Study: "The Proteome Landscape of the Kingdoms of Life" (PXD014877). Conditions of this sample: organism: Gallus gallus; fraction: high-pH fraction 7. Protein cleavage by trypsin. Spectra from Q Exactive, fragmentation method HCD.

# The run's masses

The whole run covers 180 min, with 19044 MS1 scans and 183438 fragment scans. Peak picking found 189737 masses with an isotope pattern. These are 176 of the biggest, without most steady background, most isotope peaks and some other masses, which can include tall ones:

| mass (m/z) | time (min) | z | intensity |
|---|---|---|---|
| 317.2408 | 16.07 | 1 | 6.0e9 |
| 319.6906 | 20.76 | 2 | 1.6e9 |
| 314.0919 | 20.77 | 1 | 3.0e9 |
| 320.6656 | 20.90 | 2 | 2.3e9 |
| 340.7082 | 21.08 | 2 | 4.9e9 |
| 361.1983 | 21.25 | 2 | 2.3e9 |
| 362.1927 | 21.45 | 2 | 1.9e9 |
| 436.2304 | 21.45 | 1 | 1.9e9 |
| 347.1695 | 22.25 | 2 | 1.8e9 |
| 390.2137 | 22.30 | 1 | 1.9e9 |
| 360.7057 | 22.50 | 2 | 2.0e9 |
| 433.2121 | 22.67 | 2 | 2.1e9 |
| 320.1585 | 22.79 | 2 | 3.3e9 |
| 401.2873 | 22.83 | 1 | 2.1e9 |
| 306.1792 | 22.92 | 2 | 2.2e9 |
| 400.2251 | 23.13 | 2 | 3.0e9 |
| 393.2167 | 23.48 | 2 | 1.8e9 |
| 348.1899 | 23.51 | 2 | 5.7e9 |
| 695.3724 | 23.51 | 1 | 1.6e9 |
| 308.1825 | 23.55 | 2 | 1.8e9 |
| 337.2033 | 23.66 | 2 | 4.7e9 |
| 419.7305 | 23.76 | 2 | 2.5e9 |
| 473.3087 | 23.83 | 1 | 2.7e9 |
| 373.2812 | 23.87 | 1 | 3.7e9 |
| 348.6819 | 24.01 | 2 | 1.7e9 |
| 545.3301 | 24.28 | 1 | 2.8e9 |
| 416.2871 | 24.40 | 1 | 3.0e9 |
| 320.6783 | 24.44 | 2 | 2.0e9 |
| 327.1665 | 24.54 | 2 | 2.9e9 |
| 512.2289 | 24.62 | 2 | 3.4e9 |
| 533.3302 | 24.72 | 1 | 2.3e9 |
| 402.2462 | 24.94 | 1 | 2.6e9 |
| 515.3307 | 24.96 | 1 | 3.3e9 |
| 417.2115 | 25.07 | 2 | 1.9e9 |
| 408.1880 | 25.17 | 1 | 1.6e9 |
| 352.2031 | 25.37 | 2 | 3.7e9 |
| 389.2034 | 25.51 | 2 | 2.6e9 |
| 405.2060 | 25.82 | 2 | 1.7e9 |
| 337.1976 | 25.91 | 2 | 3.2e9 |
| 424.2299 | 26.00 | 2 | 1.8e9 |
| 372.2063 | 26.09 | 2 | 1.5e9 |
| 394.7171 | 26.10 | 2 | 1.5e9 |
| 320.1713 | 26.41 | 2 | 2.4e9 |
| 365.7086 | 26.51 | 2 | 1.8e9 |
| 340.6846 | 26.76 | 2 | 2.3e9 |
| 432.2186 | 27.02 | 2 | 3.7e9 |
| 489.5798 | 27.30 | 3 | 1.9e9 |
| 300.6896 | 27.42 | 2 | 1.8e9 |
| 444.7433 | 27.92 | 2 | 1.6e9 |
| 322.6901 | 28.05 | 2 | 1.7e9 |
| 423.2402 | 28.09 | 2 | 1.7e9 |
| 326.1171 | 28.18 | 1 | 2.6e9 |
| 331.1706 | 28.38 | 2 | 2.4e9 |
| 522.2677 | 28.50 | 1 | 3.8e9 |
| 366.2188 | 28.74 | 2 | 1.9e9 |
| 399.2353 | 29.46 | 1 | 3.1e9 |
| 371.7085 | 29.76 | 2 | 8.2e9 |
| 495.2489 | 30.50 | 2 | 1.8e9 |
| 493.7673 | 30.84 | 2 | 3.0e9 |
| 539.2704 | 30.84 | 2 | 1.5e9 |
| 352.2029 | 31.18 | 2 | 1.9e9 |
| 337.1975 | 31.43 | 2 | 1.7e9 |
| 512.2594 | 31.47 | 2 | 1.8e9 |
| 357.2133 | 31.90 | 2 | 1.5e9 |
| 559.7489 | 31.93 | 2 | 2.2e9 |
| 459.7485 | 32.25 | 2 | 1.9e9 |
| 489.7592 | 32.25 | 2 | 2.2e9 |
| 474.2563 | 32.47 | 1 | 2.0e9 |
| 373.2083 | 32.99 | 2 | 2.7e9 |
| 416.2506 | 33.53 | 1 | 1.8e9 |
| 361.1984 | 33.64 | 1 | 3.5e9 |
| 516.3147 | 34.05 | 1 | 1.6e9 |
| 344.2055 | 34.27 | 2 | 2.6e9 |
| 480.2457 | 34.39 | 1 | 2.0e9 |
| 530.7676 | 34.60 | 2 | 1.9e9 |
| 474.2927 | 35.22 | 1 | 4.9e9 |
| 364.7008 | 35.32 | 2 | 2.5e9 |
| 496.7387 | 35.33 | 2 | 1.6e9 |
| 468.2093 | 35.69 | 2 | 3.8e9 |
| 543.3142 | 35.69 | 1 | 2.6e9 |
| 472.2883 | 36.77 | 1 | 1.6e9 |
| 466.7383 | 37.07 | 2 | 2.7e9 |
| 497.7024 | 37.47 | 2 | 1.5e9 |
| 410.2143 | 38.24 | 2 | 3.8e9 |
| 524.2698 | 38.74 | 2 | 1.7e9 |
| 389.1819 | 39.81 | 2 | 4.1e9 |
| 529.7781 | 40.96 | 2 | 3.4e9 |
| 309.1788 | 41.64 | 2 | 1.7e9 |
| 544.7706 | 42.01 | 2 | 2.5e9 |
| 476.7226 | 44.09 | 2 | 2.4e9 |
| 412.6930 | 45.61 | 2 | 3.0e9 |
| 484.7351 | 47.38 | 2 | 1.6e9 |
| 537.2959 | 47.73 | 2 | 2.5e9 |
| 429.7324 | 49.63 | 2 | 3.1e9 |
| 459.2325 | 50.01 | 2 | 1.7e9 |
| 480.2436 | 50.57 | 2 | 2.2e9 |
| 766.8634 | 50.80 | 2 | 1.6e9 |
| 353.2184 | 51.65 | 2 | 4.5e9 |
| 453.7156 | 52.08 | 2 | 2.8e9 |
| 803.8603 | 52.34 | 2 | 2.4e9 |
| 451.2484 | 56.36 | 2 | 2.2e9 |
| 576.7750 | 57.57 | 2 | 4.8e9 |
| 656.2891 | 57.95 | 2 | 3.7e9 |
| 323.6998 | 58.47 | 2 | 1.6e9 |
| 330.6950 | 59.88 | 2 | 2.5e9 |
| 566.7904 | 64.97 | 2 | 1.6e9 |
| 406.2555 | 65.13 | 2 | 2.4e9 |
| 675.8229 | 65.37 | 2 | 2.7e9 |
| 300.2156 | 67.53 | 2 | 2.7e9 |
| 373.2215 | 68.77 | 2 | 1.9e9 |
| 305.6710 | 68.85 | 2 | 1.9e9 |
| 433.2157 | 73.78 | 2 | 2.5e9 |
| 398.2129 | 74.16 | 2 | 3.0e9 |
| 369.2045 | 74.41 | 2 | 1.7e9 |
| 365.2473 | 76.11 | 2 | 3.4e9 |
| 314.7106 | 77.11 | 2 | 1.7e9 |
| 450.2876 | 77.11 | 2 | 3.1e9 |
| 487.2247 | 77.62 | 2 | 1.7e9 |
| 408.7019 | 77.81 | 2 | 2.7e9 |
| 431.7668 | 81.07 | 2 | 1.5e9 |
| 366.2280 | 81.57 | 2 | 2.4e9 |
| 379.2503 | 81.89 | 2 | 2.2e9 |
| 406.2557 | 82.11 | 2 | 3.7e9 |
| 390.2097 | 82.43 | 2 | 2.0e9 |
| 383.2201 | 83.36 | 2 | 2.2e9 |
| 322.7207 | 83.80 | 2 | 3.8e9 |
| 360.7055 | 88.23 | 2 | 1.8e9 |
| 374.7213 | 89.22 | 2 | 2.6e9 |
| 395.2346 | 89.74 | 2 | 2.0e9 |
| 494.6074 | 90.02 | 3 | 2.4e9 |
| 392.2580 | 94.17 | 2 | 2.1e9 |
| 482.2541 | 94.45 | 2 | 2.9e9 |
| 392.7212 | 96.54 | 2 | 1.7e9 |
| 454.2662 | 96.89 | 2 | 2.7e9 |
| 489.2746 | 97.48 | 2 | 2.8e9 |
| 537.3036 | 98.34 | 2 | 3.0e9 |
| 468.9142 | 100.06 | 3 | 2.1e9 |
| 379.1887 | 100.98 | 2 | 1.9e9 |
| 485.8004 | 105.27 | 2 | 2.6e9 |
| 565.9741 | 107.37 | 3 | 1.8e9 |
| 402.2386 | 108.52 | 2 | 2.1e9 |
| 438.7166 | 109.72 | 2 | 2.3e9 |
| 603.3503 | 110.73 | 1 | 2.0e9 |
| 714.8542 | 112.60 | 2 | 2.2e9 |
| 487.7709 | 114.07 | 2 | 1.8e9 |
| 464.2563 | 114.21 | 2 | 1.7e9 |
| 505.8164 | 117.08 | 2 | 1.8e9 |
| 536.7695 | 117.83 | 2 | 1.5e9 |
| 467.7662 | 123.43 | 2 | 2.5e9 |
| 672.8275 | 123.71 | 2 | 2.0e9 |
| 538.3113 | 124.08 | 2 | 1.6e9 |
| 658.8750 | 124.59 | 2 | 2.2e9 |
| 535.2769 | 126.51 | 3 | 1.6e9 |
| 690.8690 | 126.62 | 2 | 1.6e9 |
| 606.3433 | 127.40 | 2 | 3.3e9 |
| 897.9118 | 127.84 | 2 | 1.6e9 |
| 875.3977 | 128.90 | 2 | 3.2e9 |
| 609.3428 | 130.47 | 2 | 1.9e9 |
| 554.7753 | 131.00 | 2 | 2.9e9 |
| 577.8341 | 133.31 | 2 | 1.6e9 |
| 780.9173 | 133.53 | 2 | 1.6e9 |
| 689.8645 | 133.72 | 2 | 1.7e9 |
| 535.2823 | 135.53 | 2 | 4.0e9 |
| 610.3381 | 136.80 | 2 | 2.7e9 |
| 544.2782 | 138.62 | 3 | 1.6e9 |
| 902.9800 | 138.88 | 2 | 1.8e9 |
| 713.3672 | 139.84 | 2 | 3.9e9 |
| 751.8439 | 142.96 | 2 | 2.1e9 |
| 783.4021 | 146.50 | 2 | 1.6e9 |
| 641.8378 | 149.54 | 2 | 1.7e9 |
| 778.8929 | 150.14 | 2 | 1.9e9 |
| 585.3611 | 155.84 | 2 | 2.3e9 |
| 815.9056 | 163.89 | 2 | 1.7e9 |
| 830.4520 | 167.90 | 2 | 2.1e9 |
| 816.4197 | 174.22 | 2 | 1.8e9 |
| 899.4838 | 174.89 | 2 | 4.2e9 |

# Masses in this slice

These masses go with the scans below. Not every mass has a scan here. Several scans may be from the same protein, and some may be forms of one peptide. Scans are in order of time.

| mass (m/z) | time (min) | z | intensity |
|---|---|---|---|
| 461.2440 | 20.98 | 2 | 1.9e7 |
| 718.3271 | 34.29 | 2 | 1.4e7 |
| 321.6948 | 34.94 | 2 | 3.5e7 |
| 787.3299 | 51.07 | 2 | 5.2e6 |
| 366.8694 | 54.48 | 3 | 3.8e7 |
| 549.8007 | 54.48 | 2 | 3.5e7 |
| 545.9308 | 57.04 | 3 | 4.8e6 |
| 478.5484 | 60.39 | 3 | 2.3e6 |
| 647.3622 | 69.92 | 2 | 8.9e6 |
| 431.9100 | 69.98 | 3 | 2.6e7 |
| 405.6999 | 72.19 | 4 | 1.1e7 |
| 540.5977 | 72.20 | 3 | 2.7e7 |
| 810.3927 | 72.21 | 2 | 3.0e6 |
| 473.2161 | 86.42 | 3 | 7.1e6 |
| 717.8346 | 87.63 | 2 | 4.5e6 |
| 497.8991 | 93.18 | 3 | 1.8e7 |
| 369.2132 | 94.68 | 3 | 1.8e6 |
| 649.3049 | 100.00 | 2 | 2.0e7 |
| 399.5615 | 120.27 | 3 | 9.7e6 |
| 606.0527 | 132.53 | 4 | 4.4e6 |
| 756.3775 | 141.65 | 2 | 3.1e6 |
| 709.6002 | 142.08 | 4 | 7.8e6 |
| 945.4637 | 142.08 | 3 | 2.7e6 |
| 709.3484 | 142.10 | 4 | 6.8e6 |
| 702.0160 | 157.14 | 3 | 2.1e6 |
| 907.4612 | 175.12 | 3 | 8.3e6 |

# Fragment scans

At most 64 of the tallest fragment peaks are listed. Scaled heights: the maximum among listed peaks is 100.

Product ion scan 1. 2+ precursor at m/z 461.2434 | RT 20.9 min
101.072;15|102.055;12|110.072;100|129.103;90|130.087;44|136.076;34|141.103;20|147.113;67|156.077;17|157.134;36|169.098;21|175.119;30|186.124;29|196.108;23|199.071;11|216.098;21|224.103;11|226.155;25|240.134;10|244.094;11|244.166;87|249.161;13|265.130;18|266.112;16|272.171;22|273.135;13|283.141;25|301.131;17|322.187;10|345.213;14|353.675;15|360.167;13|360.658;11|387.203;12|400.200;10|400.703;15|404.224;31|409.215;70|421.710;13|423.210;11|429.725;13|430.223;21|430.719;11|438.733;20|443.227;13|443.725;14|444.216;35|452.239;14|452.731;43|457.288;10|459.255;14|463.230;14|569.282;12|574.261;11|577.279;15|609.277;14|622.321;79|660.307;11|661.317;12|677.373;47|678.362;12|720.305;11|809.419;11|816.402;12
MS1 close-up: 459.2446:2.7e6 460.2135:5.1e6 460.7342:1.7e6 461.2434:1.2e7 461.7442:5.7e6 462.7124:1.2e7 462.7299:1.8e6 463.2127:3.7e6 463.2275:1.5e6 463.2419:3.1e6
Identified fragments: y1-H2O at 129.10, y2 at 244.17, y5 at 622.32, y1 at 147.11, y1-NH3 at 130.09, precursor-NH3^2 at 452.73, immonium Y at 136.08, y6^2 at 404.22, b2-NH3 at 283.14, y2-H2O at 226.16, a2 at 272.17, b4 at 577.28, y4 at 459.26, y3 at 345.21, precursor-H2O^2 at 452.24, b3 at 463.23, b5-H2O at 660.31
Sequences that fit:
1) NK(cam)YNTPK, probability 80%
2) (cam)-NKYNTPK, probability 10%
The doubt is over which residue is modified.
From: Large ribosomal subunit protein uL18 (RPL5, P22451) (or a close relative)

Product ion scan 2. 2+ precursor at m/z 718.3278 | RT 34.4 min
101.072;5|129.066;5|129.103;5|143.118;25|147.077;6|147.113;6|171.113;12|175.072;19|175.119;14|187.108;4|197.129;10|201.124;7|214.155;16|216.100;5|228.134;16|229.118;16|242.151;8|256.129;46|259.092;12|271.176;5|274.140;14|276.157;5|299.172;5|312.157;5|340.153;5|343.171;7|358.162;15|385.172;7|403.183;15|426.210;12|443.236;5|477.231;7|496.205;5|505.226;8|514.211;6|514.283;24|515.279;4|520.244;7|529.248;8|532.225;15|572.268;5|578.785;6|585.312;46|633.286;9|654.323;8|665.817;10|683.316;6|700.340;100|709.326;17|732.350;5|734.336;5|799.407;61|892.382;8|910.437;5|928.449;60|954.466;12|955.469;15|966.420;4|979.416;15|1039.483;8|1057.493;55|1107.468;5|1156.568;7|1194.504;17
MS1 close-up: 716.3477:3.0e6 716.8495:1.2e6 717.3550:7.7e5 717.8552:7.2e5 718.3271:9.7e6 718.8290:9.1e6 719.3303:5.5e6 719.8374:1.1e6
Identified fragments: y10 at 1194.50, precursor-H2O^2 at 709.33, a2 at 214.16, y6-NH3^2 at 358.16, y8 at 979.42, y5 at 633.29, y7 at 892.38, y4 at 505.23, b2 at 242.15, y1 at 147.11, y2 at 276.16, a1 at 101.07, y9 at 1107.47, y6 at 732.35, b3-NH3 at 312.16, y1-H2O at 129.10
Sequences that fit:
1) QLSQSC(cam)VQNDEK, probability 99%
From: Proline-serine-threonine phosphatase-interacting protein 2 (PSTPIP2, A0A8V0YL39)

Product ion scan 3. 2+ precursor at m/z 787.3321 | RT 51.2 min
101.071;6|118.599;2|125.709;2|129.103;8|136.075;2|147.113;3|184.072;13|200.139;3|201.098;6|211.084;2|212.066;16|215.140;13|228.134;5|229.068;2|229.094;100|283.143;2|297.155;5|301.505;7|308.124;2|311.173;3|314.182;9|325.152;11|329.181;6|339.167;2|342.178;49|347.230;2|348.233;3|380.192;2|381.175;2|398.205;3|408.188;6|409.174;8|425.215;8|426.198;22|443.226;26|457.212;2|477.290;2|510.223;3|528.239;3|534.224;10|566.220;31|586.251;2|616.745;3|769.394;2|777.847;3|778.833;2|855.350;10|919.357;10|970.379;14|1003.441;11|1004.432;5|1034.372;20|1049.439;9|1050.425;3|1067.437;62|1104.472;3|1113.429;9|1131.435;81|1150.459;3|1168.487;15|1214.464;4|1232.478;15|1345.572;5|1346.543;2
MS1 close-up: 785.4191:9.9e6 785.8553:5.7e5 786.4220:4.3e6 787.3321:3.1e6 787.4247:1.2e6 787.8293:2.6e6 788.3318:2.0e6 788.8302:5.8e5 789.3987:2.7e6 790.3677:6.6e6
Identified fragments: b2 at 229.09, y9 at 1131.44, y9-CH4SO at 1067.44, b3 at 342.18, y9^2 at 566.22, b4 at 443.23, b4-NH3 at 426.20, y8 at 1034.37, b2-NH3 at 212.07, y10 at 1232.48, y10-CH4SO at 1168.49, y8-CH4SO at 970.38, internal-IT at 215.14, b3-NH3 at 325.15, y9-CH4SO^2 at 534.22, y7 at 919.36, a3 at 314.18, y9-H2O at 1113.43, y1-H2O at 129.10, b4-H2O at 425.22, a2 at 201.10, internal-NIT at 329.18, internal-NI at 228.13, y11 at 1345.57, y10-H2O at 1214.46, y10^2 at 616.75, internal-NI-CO at 200.14, internal-NIT-H2O at 311.17, y1 at 147.11, immonium Y at 136.08, y4 at 586.25, b2-H2O at 211.08, y3 at 457.21
Sequences that fit:
1) NNITPDGM(ox)EEM(ox)YK, probability 99%
From: Large ribosomal subunit protein uL18 (RPL5, P22451)

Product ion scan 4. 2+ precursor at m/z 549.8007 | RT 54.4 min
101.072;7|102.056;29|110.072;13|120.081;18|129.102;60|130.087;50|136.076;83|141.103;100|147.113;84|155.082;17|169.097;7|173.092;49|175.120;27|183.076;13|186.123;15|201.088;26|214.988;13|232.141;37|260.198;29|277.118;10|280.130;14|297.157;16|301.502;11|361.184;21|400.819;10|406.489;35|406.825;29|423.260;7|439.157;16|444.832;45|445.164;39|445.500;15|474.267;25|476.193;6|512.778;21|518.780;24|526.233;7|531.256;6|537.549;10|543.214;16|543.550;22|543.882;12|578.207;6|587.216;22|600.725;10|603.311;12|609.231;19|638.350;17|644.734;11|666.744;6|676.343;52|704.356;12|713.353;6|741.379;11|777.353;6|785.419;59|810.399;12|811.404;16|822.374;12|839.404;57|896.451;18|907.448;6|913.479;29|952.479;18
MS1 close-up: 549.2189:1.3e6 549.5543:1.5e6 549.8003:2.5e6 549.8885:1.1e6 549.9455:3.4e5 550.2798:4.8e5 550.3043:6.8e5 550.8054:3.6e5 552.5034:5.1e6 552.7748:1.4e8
Identified fragments: y1 at 147.11, immonium Y at 136.08, y1-H2O at 129.10, y6 at 785.42, b6 at 839.40, b5 at 676.34, y1-NH3 at 130.09, y7 at 913.48, y2 at 260.20, y7-NH3 at 896.45, immonium F at 120.08, y5 at 638.35, b2-NH3 at 297.16, b6-NH3 at 822.37, internal-FSQY at 526.23, immonium Q at 101.07, y3 at 423.26, b4-NH3 at 531.26
Sequences that fit:
1) K(cam)QFSQYIK, probability 85%
From: Large ribosomal subunit protein uL18 (RPL5, P22451)

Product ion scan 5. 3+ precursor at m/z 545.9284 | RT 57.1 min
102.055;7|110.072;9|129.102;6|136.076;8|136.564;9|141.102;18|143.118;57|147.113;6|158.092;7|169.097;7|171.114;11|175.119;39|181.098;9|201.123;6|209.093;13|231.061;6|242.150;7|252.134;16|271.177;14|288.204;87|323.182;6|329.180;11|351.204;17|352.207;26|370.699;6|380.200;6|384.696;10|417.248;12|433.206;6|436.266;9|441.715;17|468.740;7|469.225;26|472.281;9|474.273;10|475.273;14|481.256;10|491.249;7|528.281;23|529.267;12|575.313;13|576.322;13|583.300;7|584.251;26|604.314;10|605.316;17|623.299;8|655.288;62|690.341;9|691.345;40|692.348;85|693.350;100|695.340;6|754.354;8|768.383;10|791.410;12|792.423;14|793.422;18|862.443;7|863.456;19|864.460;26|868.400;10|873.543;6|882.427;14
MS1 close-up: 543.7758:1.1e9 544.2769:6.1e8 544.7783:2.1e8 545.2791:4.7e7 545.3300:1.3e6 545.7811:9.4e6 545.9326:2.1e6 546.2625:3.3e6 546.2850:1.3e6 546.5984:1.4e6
Identified fragments: y5 at 655.29, y1 at 175.12, y4 at 584.25, y3 at 469.23, b7^2 at 441.72, b7 at 882.43, b5-CH4SO at 576.32, y7 at 868.40, b6 at 768.38, b6^2 at 384.70, immonium H at 110.07, b3 at 436.27, b5-NH3 at 623.30, y6 at 754.35, immonium Y at 136.08, y1-NH3 at 158.09, b8^2 at 491.25, b4 at 583.30, b7-NH3^2 at 433.21, b2 at 323.18
Sequences that fit:
1) K(cam)HIM(ox)GQNVADYMR, probability 40%
2) KH(cam)IM(ox)GQNVADYMR, probability 25%
3) (cam)-KHIM(ox)GQNVADYMR, probability 10%
The doubt is over which residue is modified.
From: Large ribosomal subunit protein uL18 (RPL5, P22451), if the peptide is right

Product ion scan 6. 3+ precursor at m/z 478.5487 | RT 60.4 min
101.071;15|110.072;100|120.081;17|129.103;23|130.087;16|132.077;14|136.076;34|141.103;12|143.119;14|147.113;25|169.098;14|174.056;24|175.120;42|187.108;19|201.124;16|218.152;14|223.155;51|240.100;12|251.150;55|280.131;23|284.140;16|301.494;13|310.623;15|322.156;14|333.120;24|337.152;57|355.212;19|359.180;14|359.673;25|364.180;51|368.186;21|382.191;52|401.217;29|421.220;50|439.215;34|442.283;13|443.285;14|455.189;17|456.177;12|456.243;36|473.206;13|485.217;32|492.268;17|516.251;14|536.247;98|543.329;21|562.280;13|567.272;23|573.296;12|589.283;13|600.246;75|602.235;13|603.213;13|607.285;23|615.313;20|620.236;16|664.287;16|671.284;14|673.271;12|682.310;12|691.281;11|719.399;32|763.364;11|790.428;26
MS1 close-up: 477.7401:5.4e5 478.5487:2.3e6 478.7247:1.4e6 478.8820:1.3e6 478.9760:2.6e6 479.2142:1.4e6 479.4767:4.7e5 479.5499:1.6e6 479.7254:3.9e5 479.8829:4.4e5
Identified fragments: immonium H at 110.07, y4-CH4SO at 536.25, y4 at 600.25, b2 at 251.15, b3 at 382.19, a2 at 223.16, b3-H2O at 364.18, y3-CH4SO at 421.22, y1 at 175.12, immonium Y at 136.08, b4 at 439.22, y3 at 485.22, y5-CH4SO at 607.29, b5 at 567.27, b5^2 at 284.14, b6 at 664.29, immonium Q at 101.07, y5 at 671.28, y2 at 322.16, b7 at 763.36
Sequences that fit:
1) HIMGQN(-nh3)VADYM(ox)R, probability 75%
From: Large ribosomal subunit protein uL18 (RPL5, P22451), if the peptide is right

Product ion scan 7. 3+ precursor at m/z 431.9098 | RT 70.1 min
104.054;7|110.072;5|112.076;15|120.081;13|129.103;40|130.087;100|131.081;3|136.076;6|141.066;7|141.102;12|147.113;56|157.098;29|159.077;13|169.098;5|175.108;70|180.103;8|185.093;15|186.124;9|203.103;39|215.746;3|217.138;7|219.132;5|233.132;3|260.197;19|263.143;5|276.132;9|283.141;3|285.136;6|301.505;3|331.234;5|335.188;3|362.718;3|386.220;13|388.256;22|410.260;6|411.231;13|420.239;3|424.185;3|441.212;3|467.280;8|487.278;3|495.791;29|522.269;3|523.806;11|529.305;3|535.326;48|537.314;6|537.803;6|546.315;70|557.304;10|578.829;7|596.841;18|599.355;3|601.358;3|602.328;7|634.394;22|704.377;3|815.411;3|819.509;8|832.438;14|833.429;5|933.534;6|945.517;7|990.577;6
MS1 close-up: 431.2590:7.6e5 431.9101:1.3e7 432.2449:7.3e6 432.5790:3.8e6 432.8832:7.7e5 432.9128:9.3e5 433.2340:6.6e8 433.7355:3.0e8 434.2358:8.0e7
Identified fragments: y1-NH3 at 130.09, y10^2 at 546.32, a2 at 175.11, y1 at 147.11, y5 at 535.33, y1-H2O at 129.10, b2 at 203.10, y9^2 at 495.79, y4 at 388.26, y6 at 634.39, y2 at 260.20, y11^2 at 596.84, b2-H2O at 185.09, immonium F at 120.08, internal-TG at 159.08, y8^2 at 467.28, y7 at 819.51, internal-TG-H2O at 141.07, y9 at 990.58, y10-NH3^2 at 537.80, y10-H2O^2 at 537.31, y7^2 at 410.26, y3 at 331.23, internal-TG-CO at 131.08, y9-NH3^2 at 487.28
Sequences that fit:
1) TTTGNK(cam)VFGALK, probability 90%
From: Large ribosomal subunit protein uL18 (RPL5, P22451)

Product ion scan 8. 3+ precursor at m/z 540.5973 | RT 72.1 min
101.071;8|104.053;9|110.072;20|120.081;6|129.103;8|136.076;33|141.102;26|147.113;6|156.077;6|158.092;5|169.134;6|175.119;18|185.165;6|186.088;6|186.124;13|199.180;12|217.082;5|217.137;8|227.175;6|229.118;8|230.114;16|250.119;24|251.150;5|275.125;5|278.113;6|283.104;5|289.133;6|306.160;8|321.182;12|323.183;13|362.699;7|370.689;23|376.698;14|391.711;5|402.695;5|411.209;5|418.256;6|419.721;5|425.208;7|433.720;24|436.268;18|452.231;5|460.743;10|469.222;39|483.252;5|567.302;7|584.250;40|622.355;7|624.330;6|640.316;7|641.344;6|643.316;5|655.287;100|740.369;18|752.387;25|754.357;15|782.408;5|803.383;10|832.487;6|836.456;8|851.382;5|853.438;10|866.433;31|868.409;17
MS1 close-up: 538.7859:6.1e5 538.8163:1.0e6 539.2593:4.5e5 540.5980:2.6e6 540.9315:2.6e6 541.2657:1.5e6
Identified fragments: y5 at 655.29, y4 at 584.25, y3 at 469.22, immonium Y at 136.08, b7 at 866.43, b6 at 752.39, b7^2 at 433.72, immonium H at 110.07, y1 at 175.12, b3 at 436.27, y7 at 868.41, y6 at 754.36, b6^2 at 376.70, b2 at 323.18, b1 at 186.12, immonium M at 104.05, y2 at 306.16, immonium Q at 101.07, b7-NH3^2 at 425.21, b4 at 567.30, b5 at 624.33, y2-NH3 at 289.13, internal-GQ at 186.09, b3-H2O at 418.26, y7-NH3 at 851.38, b8^2 at 483.25, y1-NH3 at 158.09, internal-HI at 251.15
Sequences that fit:
1) (cam)-KHIMGQNVADYMR, probability 55%
2) K(cam)HIMGQNVADYMR, probability 30%
The doubt is over which residue is modified.
From: Large ribosomal subunit protein uL18 (RPL5, P22451)

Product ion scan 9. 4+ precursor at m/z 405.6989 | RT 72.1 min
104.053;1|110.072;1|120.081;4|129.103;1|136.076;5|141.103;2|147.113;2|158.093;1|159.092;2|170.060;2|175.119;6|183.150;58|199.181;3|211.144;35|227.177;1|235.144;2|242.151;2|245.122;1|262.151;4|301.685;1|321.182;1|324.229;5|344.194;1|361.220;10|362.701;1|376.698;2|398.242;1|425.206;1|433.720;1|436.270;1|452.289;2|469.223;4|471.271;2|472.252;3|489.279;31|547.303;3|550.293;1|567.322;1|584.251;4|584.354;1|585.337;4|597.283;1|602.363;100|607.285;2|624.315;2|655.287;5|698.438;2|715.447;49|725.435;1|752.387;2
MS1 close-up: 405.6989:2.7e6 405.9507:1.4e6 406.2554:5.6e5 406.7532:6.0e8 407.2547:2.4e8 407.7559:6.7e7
Identified fragments: y1 at 175.12, immonium Y at 136.08, y5 at 655.29, y4 at 584.25, y3 at 469.22, b6 at 752.39, b6^2 at 376.70, b7^2 at 433.72, immonium H at 110.07, y1-NH3 at 158.09, b3 at 436.27, immonium M at 104.05, b7-NH3^2 at 425.21
Sequences that fit:
1) KH(cam)IMGQNVADYMR, probability 25%
2) K(cam)HIMGQNVADYMR, probability 10%
The doubt is over which residue is modified.
From: Large ribosomal subunit protein uL18 (RPL5, P22451), if the peptide is right

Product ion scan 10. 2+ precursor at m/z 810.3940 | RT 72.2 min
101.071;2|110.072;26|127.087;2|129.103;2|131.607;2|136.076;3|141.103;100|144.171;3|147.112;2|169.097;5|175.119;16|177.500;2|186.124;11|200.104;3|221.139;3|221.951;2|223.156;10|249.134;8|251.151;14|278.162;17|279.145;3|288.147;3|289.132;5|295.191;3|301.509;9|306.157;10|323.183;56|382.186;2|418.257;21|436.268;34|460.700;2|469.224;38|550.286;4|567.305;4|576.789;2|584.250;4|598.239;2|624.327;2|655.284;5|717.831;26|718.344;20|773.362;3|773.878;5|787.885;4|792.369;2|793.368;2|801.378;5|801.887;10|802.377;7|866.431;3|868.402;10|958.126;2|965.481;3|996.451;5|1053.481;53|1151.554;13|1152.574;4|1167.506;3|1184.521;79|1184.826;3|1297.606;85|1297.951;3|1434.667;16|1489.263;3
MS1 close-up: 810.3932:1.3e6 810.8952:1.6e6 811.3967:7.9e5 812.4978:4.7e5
Identified fragments: y11 at 1297.61, y10 at 1184.52, b2 at 323.18, y9 at 1053.48, y3 at 469.22, b3 at 436.27, y12^2 at 717.83, immonium H at 110.07, b3-H2O at 418.26, y12 at 1434.67, y1 at 175.12, internal-HI at 251.15, b10 at 1151.55, y2 at 306.16, internal-HI-CO at 223.16, precursor-NH3^2 at 801.89, y7 at 868.40, y8 at 996.45, y2-NH3 at 289.13, y5 at 655.28, precursor-H2O^2 at 801.38, y4 at 584.25, b4 at 567.31, b4-NH3 at 550.29, y2-H2O at 288.15, y10-NH3 at 1167.51, immonium Y at 136.08, a2 at 295.19, b8 at 965.48, b7 at 866.43, b5 at 624.33, immonium Q at 101.07
Sequences that fit:
1) K(cam)HIMGQNVADYMR, probability 55%
2) (cam)-KHIMGQNVADYMR, probability 35%
The doubt is over which residue is modified.
From: Large ribosomal subunit protein uL18 (RPL5, P22451)

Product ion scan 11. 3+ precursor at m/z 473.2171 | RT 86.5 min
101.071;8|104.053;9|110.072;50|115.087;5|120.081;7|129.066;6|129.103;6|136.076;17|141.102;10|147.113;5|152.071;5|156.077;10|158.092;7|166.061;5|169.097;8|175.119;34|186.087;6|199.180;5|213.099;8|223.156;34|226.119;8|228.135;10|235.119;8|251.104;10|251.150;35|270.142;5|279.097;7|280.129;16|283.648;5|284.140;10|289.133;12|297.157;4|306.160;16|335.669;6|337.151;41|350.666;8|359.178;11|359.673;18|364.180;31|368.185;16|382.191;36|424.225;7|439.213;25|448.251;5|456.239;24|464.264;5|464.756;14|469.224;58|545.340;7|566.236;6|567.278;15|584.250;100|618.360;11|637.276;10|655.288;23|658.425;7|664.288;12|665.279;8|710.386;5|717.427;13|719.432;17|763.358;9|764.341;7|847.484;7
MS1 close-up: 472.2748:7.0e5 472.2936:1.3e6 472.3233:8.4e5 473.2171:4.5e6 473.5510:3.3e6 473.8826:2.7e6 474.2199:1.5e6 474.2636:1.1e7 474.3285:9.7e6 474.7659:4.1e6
Identified fragments: y4 at 584.25, y3 at 469.22, immonium H at 110.07, b3 at 382.19, b2 at 251.15, a2 at 223.16, y1 at 175.12, b3-H2O at 364.18, b4 at 439.21, y5 at 655.29, immonium Y at 136.08, y2 at 306.16, b5 at 567.28, b6 at 664.29, y2-NH3 at 289.13, y5-H2O at 637.28, internal-DY-CO at 251.10, b5^2 at 284.14, immonium M at 104.05, b7 at 763.36, immonium Q at 101.07, internal-DY at 279.10, y1-NH3 at 158.09, y4-H2O at 566.24, internal-GQ at 186.09
Sequences that fit:
1) HIMGQN(-nh3)VADYMR, probability 75%
From: Large ribosomal subunit protein uL18 (RPL5, P22451), if the peptide is right

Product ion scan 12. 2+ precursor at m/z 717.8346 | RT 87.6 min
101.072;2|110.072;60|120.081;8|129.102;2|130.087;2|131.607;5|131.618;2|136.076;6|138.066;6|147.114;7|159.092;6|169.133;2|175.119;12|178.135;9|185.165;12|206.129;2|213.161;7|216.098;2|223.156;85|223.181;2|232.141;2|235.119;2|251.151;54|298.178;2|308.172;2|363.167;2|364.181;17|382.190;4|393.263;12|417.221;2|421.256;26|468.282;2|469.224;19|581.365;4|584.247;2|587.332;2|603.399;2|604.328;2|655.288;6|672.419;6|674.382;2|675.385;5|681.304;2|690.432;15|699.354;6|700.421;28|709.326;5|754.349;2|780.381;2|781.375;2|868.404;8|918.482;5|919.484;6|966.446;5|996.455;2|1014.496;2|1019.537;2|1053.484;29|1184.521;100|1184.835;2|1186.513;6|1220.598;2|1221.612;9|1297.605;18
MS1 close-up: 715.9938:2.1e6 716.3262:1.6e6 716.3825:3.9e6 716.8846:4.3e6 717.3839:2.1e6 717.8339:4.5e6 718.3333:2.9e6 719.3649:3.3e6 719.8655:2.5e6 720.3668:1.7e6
Identified fragments: y10 at 1184.52, a2 at 223.16, immonium H at 110.07, b2 at 251.15, y9 at 1053.48, y3 at 469.22, y11 at 1297.61, b3-H2O at 364.18, y1 at 175.12, y7 at 868.40, y5 at 655.29, immonium Y at 136.08, b9 at 966.45, precursor-NH3^2 at 709.33, b3 at 382.19, y8 at 996.46, y4 at 584.25, b6 at 681.30, y6 at 754.35, immonium Q at 101.07, b7 at 780.38
Sequences that fit:
1) HIMGQNVADYMR, probability 99%
From: Large ribosomal subunit protein uL18 (RPL5, P22451)

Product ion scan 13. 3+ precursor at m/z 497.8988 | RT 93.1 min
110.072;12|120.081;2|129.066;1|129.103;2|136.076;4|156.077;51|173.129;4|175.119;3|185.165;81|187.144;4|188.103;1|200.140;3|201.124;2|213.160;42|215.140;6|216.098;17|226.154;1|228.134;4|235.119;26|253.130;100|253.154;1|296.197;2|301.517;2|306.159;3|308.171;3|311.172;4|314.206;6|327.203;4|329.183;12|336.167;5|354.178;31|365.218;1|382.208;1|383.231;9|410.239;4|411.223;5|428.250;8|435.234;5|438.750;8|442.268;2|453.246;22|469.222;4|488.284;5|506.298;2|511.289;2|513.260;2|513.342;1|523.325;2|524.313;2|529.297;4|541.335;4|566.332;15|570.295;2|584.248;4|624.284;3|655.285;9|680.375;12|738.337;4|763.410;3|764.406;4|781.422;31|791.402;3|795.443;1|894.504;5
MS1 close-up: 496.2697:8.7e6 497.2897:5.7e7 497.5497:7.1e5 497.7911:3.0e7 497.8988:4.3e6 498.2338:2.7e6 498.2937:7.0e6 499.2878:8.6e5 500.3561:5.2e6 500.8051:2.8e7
Identified fragments: immonium H at 110.07, y5 at 655.29, b6 at 738.34, y3 at 469.22, y4 at 584.25, immonium Y at 136.08, y2 at 306.16, y1 at 175.12, b2 at 308.17
Sequences that fit:
1) (cam)-HIMGQNVADYMR, probability 25%
2) H(cam)IMGQNVADYMR, probability 15%
The doubt is over which residue is modified.
From: Large ribosomal subunit protein uL18 (RPL5, P22451), if the peptide is right

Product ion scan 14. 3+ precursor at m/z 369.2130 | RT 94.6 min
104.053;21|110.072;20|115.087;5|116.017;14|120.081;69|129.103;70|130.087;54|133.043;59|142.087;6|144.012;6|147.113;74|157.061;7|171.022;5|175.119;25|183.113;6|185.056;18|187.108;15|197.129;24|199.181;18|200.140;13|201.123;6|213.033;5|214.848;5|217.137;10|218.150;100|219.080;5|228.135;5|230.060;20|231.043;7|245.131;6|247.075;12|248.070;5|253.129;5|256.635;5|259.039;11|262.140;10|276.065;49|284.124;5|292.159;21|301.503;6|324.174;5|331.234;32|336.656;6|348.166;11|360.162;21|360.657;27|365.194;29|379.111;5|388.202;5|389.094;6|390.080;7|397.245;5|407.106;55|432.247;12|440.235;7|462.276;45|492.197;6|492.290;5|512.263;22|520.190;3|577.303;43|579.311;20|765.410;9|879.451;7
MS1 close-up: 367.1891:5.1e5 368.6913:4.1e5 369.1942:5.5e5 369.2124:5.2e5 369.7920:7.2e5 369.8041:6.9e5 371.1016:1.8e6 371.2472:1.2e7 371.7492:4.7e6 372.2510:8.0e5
Identified fragments: y1 at 147.11, y1-H2O at 129.10, immonium F at 120.08, y1-NH3 at 130.09, y5 at 579.31, a2 at 199.18, y4 at 432.25, y2 at 262.14, y6 at 765.41, y7^2 at 440.24, y7 at 879.45
Sequences that fit:
1) LLNK(cm)FGLDK, probability 75%
From: Large ribosomal subunit protein uL18 (RPL5, P22451), if the peptide is right

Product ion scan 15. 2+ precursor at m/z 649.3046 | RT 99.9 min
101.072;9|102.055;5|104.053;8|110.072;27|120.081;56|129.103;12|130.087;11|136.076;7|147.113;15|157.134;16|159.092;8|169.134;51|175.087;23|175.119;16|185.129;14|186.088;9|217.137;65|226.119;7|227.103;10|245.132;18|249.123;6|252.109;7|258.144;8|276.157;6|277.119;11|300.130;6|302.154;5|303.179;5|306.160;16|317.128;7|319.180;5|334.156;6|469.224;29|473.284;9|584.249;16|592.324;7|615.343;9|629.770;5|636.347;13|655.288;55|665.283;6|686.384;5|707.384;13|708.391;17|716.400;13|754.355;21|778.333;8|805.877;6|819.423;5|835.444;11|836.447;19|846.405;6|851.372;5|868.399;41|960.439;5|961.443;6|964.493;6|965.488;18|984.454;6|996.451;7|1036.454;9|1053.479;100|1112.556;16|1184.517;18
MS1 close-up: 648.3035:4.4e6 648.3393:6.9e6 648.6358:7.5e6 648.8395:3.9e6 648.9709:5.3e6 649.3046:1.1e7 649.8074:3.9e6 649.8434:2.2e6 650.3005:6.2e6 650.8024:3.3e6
Against scan 12, this peptide measures about 137.06 Da lighter. Shared peaks include that scan's y3, y4, y5, y6, y7, y8, y9 and y10. Moved by the same mass: scan 12's b3 to 245.13 (b2 here).
Identified fragments: y9 at 1053.48, a2 at 217.14, y5 at 655.29, y7 at 868.40, y3 at 469.22, y6 at 754.36, y10 at 1184.52, b2 at 245.13, y1 at 175.12, y2 at 306.16, y4 at 584.25, y9-NH3 at 1036.45, immonium Q at 101.07, internal-GQ at 186.09, immonium M at 104.05, y8 at 996.45, immonium Y at 136.08, internal-MGQ at 317.13, internal-GQN at 300.13, b3 at 302.15, y7-NH3 at 851.37
Sequences that fit:
1) IMGQNVADYMR, probability 99%
From: Large ribosomal subunit protein uL18 (RPL5, P22451)

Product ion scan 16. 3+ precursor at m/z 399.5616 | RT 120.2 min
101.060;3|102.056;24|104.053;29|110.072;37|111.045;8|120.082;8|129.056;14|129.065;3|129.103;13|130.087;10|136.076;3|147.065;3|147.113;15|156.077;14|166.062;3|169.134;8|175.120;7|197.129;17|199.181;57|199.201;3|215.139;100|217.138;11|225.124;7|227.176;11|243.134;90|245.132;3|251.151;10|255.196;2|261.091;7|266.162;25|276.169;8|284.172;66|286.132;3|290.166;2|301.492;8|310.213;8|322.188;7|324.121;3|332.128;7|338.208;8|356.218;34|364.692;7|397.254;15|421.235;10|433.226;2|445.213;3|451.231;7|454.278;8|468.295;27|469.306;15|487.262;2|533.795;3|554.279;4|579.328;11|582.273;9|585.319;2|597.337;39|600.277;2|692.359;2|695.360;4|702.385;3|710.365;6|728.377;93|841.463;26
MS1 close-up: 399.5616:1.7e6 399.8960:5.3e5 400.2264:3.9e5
Identified fragments: a2 at 215.14, y6 at 728.38, b2 at 243.13, y2 at 284.17, internal-LI-CO at 199.18, y5 at 597.34, immonium H at 110.07, b3 at 356.22, immonium M at 104.05, y4 at 468.30, y7 at 841.46, y2-H2O at 266.16, immonium E at 102.06, y1 at 147.11, y3 at 397.25, b4 at 469.31, y1-H2O at 129.10, internal-IM-CO at 217.14, y5-H2O at 579.33, internal-LI at 227.18, y1-NH3 at 130.09, y7^2 at 421.24, internal-IH at 251.15, b3-H2O at 338.21, internal-EAIH at 451.23, internal-MEA at 332.13, internal-ME at 261.09, internal-AIH at 322.19, b2-H2O at 225.12, y6^2 at 364.69, y6-H2O at 710.37, internal-IM at 245.13, internal-IMEA at 445.21, internal-ELIM at 487.26, y5-H2O^2 at 290.17
Sequences that fit:
1) IELIMEAIHK, probability 99%
From: Proline-serine-threonine phosphatase-interacting protein 2 (PSTPIP2, A0A8V0YL39)

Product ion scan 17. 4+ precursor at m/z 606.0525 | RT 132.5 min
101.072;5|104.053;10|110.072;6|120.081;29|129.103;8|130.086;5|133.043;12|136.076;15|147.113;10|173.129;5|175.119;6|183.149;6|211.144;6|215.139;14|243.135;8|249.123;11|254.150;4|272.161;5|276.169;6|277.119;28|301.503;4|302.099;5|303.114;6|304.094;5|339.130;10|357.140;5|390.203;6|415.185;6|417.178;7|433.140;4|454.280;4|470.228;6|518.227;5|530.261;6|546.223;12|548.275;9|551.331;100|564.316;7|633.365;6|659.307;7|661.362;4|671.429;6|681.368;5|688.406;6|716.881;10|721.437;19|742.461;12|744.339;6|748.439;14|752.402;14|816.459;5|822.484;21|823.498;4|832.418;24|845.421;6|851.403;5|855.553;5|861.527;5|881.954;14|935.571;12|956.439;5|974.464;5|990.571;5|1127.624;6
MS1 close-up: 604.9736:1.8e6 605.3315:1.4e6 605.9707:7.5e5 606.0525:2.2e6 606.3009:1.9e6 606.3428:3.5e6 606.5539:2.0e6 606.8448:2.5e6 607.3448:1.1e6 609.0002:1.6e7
Identified fragments: y14^2 at 832.42, immonium Y at 136.08, y15^2 at 881.95, a2 at 215.14, y13^2 at 752.40, y6 at 748.44, immonium C(cam) at 133.04, b5 at 546.22, y1 at 147.11, immonium M at 104.05, y12^2 at 716.88, y1-H2O at 129.10, b2 at 243.14, y9^2 at 564.32, b6 at 659.31, internal-GDMI at 417.18, internal-C(cam)AA at 303.11, immonium H at 110.07, y9 at 1127.62, b4 at 415.19, y8 at 990.57, a5 at 518.23, y1-NH3 at 130.09, y7 at 861.53, y11^2 at 681.37, internal-GDM at 304.09, internal-EGD at 302.10, a3 at 272.16, internal-EGDM at 433.14
Sequences that fit:
1) IEGDMIVC(cam)AAYAHELPK(cam)YGVK, probability 70%
From: Large ribosomal subunit protein uL18 (RPL5, P22451), if the peptide is right

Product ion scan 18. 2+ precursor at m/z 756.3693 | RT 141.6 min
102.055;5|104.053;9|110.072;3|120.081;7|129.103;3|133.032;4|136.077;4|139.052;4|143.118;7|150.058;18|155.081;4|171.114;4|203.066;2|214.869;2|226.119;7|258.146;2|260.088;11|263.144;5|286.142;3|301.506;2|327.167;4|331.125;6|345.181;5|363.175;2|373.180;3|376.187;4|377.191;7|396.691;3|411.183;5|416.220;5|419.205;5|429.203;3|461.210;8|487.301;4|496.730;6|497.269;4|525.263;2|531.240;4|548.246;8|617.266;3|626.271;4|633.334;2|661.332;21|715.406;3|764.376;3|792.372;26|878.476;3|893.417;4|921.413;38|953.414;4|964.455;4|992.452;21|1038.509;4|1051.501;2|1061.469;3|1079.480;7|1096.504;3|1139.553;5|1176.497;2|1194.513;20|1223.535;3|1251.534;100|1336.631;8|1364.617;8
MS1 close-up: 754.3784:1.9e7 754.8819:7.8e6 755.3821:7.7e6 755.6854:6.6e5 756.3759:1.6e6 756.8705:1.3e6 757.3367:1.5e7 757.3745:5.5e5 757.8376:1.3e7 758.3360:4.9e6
Identified fragments: immonium F at 120.08, b3 at 226.12, y10 at 1139.55, b2 at 155.08, immonium Y at 136.08, y5 at 487.30, y9 at 1038.51, y7 at 715.41, y8 at 878.48
Sequences that fit:
1) PGAFTC(cam)YLDAGLAR, probability 90%
From: Large ribosomal subunit protein uL18 (RPL5, P22451)

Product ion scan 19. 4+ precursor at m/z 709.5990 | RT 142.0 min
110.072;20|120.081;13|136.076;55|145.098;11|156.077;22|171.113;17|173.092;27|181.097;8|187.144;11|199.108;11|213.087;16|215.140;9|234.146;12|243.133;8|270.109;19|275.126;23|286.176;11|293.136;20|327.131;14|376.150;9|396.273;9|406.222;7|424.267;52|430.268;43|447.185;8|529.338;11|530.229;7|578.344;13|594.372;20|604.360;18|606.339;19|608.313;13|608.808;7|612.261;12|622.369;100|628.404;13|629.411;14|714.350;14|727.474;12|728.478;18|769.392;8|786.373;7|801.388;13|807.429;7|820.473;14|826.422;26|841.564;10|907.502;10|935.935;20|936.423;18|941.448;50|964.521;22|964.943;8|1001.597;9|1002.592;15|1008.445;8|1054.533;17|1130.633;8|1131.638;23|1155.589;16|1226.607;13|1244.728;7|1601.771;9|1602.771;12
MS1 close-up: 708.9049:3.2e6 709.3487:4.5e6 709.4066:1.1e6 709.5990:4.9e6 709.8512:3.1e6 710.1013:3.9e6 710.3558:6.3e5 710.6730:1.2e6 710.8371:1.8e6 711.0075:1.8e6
Identified fragments: b6 at 622.37, y3^3 at 136.08, b4 at 424.27, y8 at 941.45, internal-AT at 173.09, y7 at 826.42, y2-H2O at 275.13, y1 at 156.08, b10 at 964.52, y2 at 293.14, y17^2 at 935.94, immonium H at 110.07, a6 at 594.37, internal-PGD at 270.11, y5 at 606.34, b6-H2O at 604.36, y9 at 1054.53, internal-PT-CO at 171.11, internal-DP at 213.09, y10 at 1155.59, b15-H2O^2 at 714.35, b8 at 820.47, internal-GPGD at 327.13, y14^2 at 801.39, b13-H2O^2 at 608.31, y11 at 1226.61, y14 isotope at 1602.77, internal-TI-CO at 187.14, internal-AT-CO at 145.10, internal-ATI at 286.18, internal-PT at 199.11, b9 at 907.50, a4 at 396.27, y14 at 1601.77, internal-PDY at 376.15, internal-TI at 215.14, internal-PT-H2O at 181.10, y6 at 769.39, internal-PDYA at 447.19, b13-NH3^2 at 608.81, y3 at 406.22
Sequences that fit:
1) RGPLPTPTSGPGDPDYATIDGYSLIHH as its M+1 isotope, probability 99%
From: Proline-serine-threonine phosphatase-interacting protein 2 (PSTPIP2, A0A8V0YL39)

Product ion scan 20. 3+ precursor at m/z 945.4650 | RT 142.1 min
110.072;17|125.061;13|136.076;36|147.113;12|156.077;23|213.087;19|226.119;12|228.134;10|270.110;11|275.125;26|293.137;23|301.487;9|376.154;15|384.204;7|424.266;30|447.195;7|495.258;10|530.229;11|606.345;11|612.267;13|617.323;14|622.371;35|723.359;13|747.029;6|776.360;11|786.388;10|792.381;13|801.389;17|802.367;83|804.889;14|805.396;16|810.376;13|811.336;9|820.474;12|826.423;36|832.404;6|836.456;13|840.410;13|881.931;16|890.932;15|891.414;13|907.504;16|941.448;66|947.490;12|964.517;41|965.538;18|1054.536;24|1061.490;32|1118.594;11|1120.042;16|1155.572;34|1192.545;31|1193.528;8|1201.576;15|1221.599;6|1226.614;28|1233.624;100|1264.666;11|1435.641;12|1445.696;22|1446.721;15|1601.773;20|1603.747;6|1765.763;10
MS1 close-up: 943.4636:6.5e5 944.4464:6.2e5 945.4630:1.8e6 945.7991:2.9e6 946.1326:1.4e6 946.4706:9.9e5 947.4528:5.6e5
Identified fragments: b13 at 1233.62, y8 at 941.45, b10 at 964.52, immonium Y at 136.08, y7 at 826.42, b6 at 622.37, y10 at 1155.57, b4 at 424.27, y11 at 1226.61, y2-H2O at 275.13, y9 at 1054.54, y2 at 293.14, y1 at 156.08, b15 at 1445.70, y14 at 1601.77, internal-DP at 213.09, immonium H at 110.07, y14^2 at 801.39, b16^2 isotope at 805.40, b18-H2O^2 at 881.93, b9 at 907.50, b18^2 at 890.93, internal-PDY at 376.15, b16^2 at 804.89, b13^2 at 617.32, y14-H2O^2 at 792.38, b15^2 at 723.36, b17^2 at 840.41, b10-NH3 at 947.49, b8 at 820.47, b12 at 1118.59, internal-PGD at 270.11, y5 at 606.35
Sequences that fit:
1) RGPLPTPTSGPGDPDYATIDGYSLIHH, probability 99%
From: Proline-serine-threonine phosphatase-interacting protein 2 (PSTPIP2, A0A8V0YL39)

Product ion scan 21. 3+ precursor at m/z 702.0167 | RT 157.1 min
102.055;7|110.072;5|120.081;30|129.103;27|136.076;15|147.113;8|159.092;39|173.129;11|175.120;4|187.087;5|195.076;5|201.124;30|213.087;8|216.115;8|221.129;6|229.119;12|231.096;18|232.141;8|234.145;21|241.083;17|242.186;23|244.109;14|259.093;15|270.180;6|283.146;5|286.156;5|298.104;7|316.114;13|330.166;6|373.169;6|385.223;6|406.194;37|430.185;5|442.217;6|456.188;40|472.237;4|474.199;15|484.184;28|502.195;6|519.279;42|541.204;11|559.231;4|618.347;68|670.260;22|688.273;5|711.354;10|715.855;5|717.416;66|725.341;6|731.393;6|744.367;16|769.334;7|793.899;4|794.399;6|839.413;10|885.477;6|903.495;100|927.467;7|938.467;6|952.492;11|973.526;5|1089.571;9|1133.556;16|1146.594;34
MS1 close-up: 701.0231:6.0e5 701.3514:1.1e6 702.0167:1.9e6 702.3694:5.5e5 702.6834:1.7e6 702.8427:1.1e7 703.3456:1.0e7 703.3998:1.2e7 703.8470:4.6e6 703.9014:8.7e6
Identified fragments: a2 at 201.12, y13^2 at 744.37, immonium Y at 136.08, b2 at 229.12, y8 at 952.49, y7 at 839.41, y6 at 711.35, y2 at 232.14, y14^2 isotope at 794.40, b3 at 330.17, y17^2 at 938.47, immonium H at 110.07, y12^2 at 715.86, y14^2 at 793.90, y1 at 175.12
Sequences that fit:
1) DLTSTVGYDSIIQHLNDGR, probability 90%
From: Proline-serine-threonine phosphatase-interacting protein 2 (PSTPIP2, A0A8V0YL39)

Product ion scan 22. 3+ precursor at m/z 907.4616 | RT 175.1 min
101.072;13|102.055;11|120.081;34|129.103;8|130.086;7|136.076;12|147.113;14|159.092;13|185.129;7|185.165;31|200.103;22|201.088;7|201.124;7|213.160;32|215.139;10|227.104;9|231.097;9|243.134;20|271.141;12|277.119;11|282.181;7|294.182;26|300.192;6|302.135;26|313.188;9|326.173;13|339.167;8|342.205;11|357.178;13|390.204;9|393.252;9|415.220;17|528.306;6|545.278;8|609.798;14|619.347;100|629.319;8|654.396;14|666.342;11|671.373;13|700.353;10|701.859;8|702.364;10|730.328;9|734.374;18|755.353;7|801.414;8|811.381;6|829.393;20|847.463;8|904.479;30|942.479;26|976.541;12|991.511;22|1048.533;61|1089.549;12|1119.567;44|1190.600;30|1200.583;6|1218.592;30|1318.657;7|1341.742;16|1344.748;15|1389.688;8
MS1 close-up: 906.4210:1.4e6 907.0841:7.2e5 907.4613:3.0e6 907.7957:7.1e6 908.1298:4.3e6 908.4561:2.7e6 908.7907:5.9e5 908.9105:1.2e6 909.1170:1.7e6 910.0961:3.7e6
Identified fragments: y5 at 619.35, y10 at 1048.53, y11 at 1119.57, immonium F at 120.08, b2 at 213.16, a2 at 185.17, y12 at 1190.60, b11 at 1218.59, y8 at 904.48, b9 at 942.48, y2 at 294.18, y9 at 991.51, internal-AQ at 200.10, internal-EL at 243.13, b8 at 829.39, y6 at 734.37, y1 at 147.11, immonium Q at 101.07, internal-LDP at 326.17, b10 at 1089.55, internal-AQA at 271.14, immonium E at 102.06, internal-FE at 277.12, internal-EL-CO at 215.14, b7 at 700.35, internal-PE at 227.10, y3 at 393.25, internal-LAQ at 313.19, internal-ELF at 390.20, y7 at 847.46, y1-H2O at 129.10, b6 at 629.32, internal-LA at 185.13, y1-NH3 at 130.09, internal-LS at 201.12, internal-AE at 201.09, y13 at 1318.66, b3-H2O at 282.18, b3 at 300.19, b8-H2O at 811.38, b11-H2O at 1200.58
Sequences that fit:
1) VLSAEEAELFELAQAAGSGLDPEVFK, probability 99%
From: Mitotic spindle organizing protein 2B (MZT2B, A0A8V0ZPM5)

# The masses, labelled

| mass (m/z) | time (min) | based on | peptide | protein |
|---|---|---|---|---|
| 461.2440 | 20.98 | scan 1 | NK(cam)YNTPK (site uncertain) | RPL5 (or a close relative) |
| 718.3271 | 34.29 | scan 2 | QLSQSC(cam)VQNDEK | PSTPIP2 |
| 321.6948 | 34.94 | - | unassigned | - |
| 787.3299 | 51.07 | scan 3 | NNITPDGM(ox)EEM(ox)YK | RPL5 |
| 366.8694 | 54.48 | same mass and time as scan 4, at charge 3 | K(cam)QFSQYIK | RPL5 |
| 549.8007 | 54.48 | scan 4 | K(cam)QFSQYIK | RPL5 |
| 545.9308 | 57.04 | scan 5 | K(cam)HIM(ox)GQNVADYMR (only a guess) | RPL5, if the peptide is right |
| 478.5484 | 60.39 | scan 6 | HIMGQN(-nh3)VADYM(ox)R (uncertain) | RPL5, if the peptide is right |
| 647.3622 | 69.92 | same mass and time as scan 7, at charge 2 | TTTGNK(cam)VFGALK | RPL5 |
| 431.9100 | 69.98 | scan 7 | TTTGNK(cam)VFGALK | RPL5 |
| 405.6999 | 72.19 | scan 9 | KH(cam)IMGQNVADYMR (only a guess) | RPL5, if the peptide is right |
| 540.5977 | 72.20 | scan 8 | (cam)-KHIMGQNVADYMR (site uncertain) | RPL5 |
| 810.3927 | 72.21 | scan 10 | K(cam)HIMGQNVADYMR (site uncertain) | RPL5 |
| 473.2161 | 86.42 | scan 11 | HIMGQN(-nh3)VADYMR (uncertain) | RPL5, if the peptide is right |
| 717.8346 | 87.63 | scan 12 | HIMGQNVADYMR | RPL5 |
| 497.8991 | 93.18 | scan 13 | (cam)-HIMGQNVADYMR (only a guess) | RPL5, if the peptide is right |
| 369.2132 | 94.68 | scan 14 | LLNK(cm)FGLDK (uncertain) | RPL5, if the peptide is right |
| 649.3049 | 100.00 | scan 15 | IMGQNVADYMR | RPL5 |
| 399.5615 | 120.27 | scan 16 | IELIMEAIHK | PSTPIP2 |
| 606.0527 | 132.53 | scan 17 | IEGDMIVC(cam)AAYAHELPK(cam)YGVK (uncertain) | RPL5, if the peptide is right |
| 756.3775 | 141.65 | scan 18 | PGAFTC(cam)YLDAGLAR | RPL5 |
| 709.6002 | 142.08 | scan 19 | RGPLPTPTSGPGDPDYATIDGYSLIHH as its M+1 isotope | PSTPIP2 |
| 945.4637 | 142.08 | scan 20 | RGPLPTPTSGPGDPDYATIDGYSLIHH | PSTPIP2 |
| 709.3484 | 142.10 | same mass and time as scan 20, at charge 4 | RGPLPTPTSGPGDPDYATIDGYSLIHH | PSTPIP2 |
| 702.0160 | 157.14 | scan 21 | DLTSTVGYDSIIQHLNDGR | PSTPIP2 |
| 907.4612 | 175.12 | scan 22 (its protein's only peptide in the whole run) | VLSAEEAELFELAQAAGSGLDPEVFK | MZT2B (rests on one peptide) |

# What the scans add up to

- Scans 1, 3, 4, 7, 8, 10, 12, 15 and 18: 8 peptides of Large ribosomal subunit protein uL18 (RPL5, P22451). These scans cover residues 42-48, 139-164, 197-209 and 221-241 of its 297 residues. 1 of the peptides could also come from a close relative. Scans 5, 6, 9, 11, 13, 14 and 17 may belong here too.
- Scans 2, 16, 19, 20 and 21: 4 peptides of Proline-serine-threonine phosphatase-interacting protein 2 (PSTPIP2, A0A8V0YL39). These scans cover residues 39-57, 144-153, 262-273 and 333-359 of its 359 residues.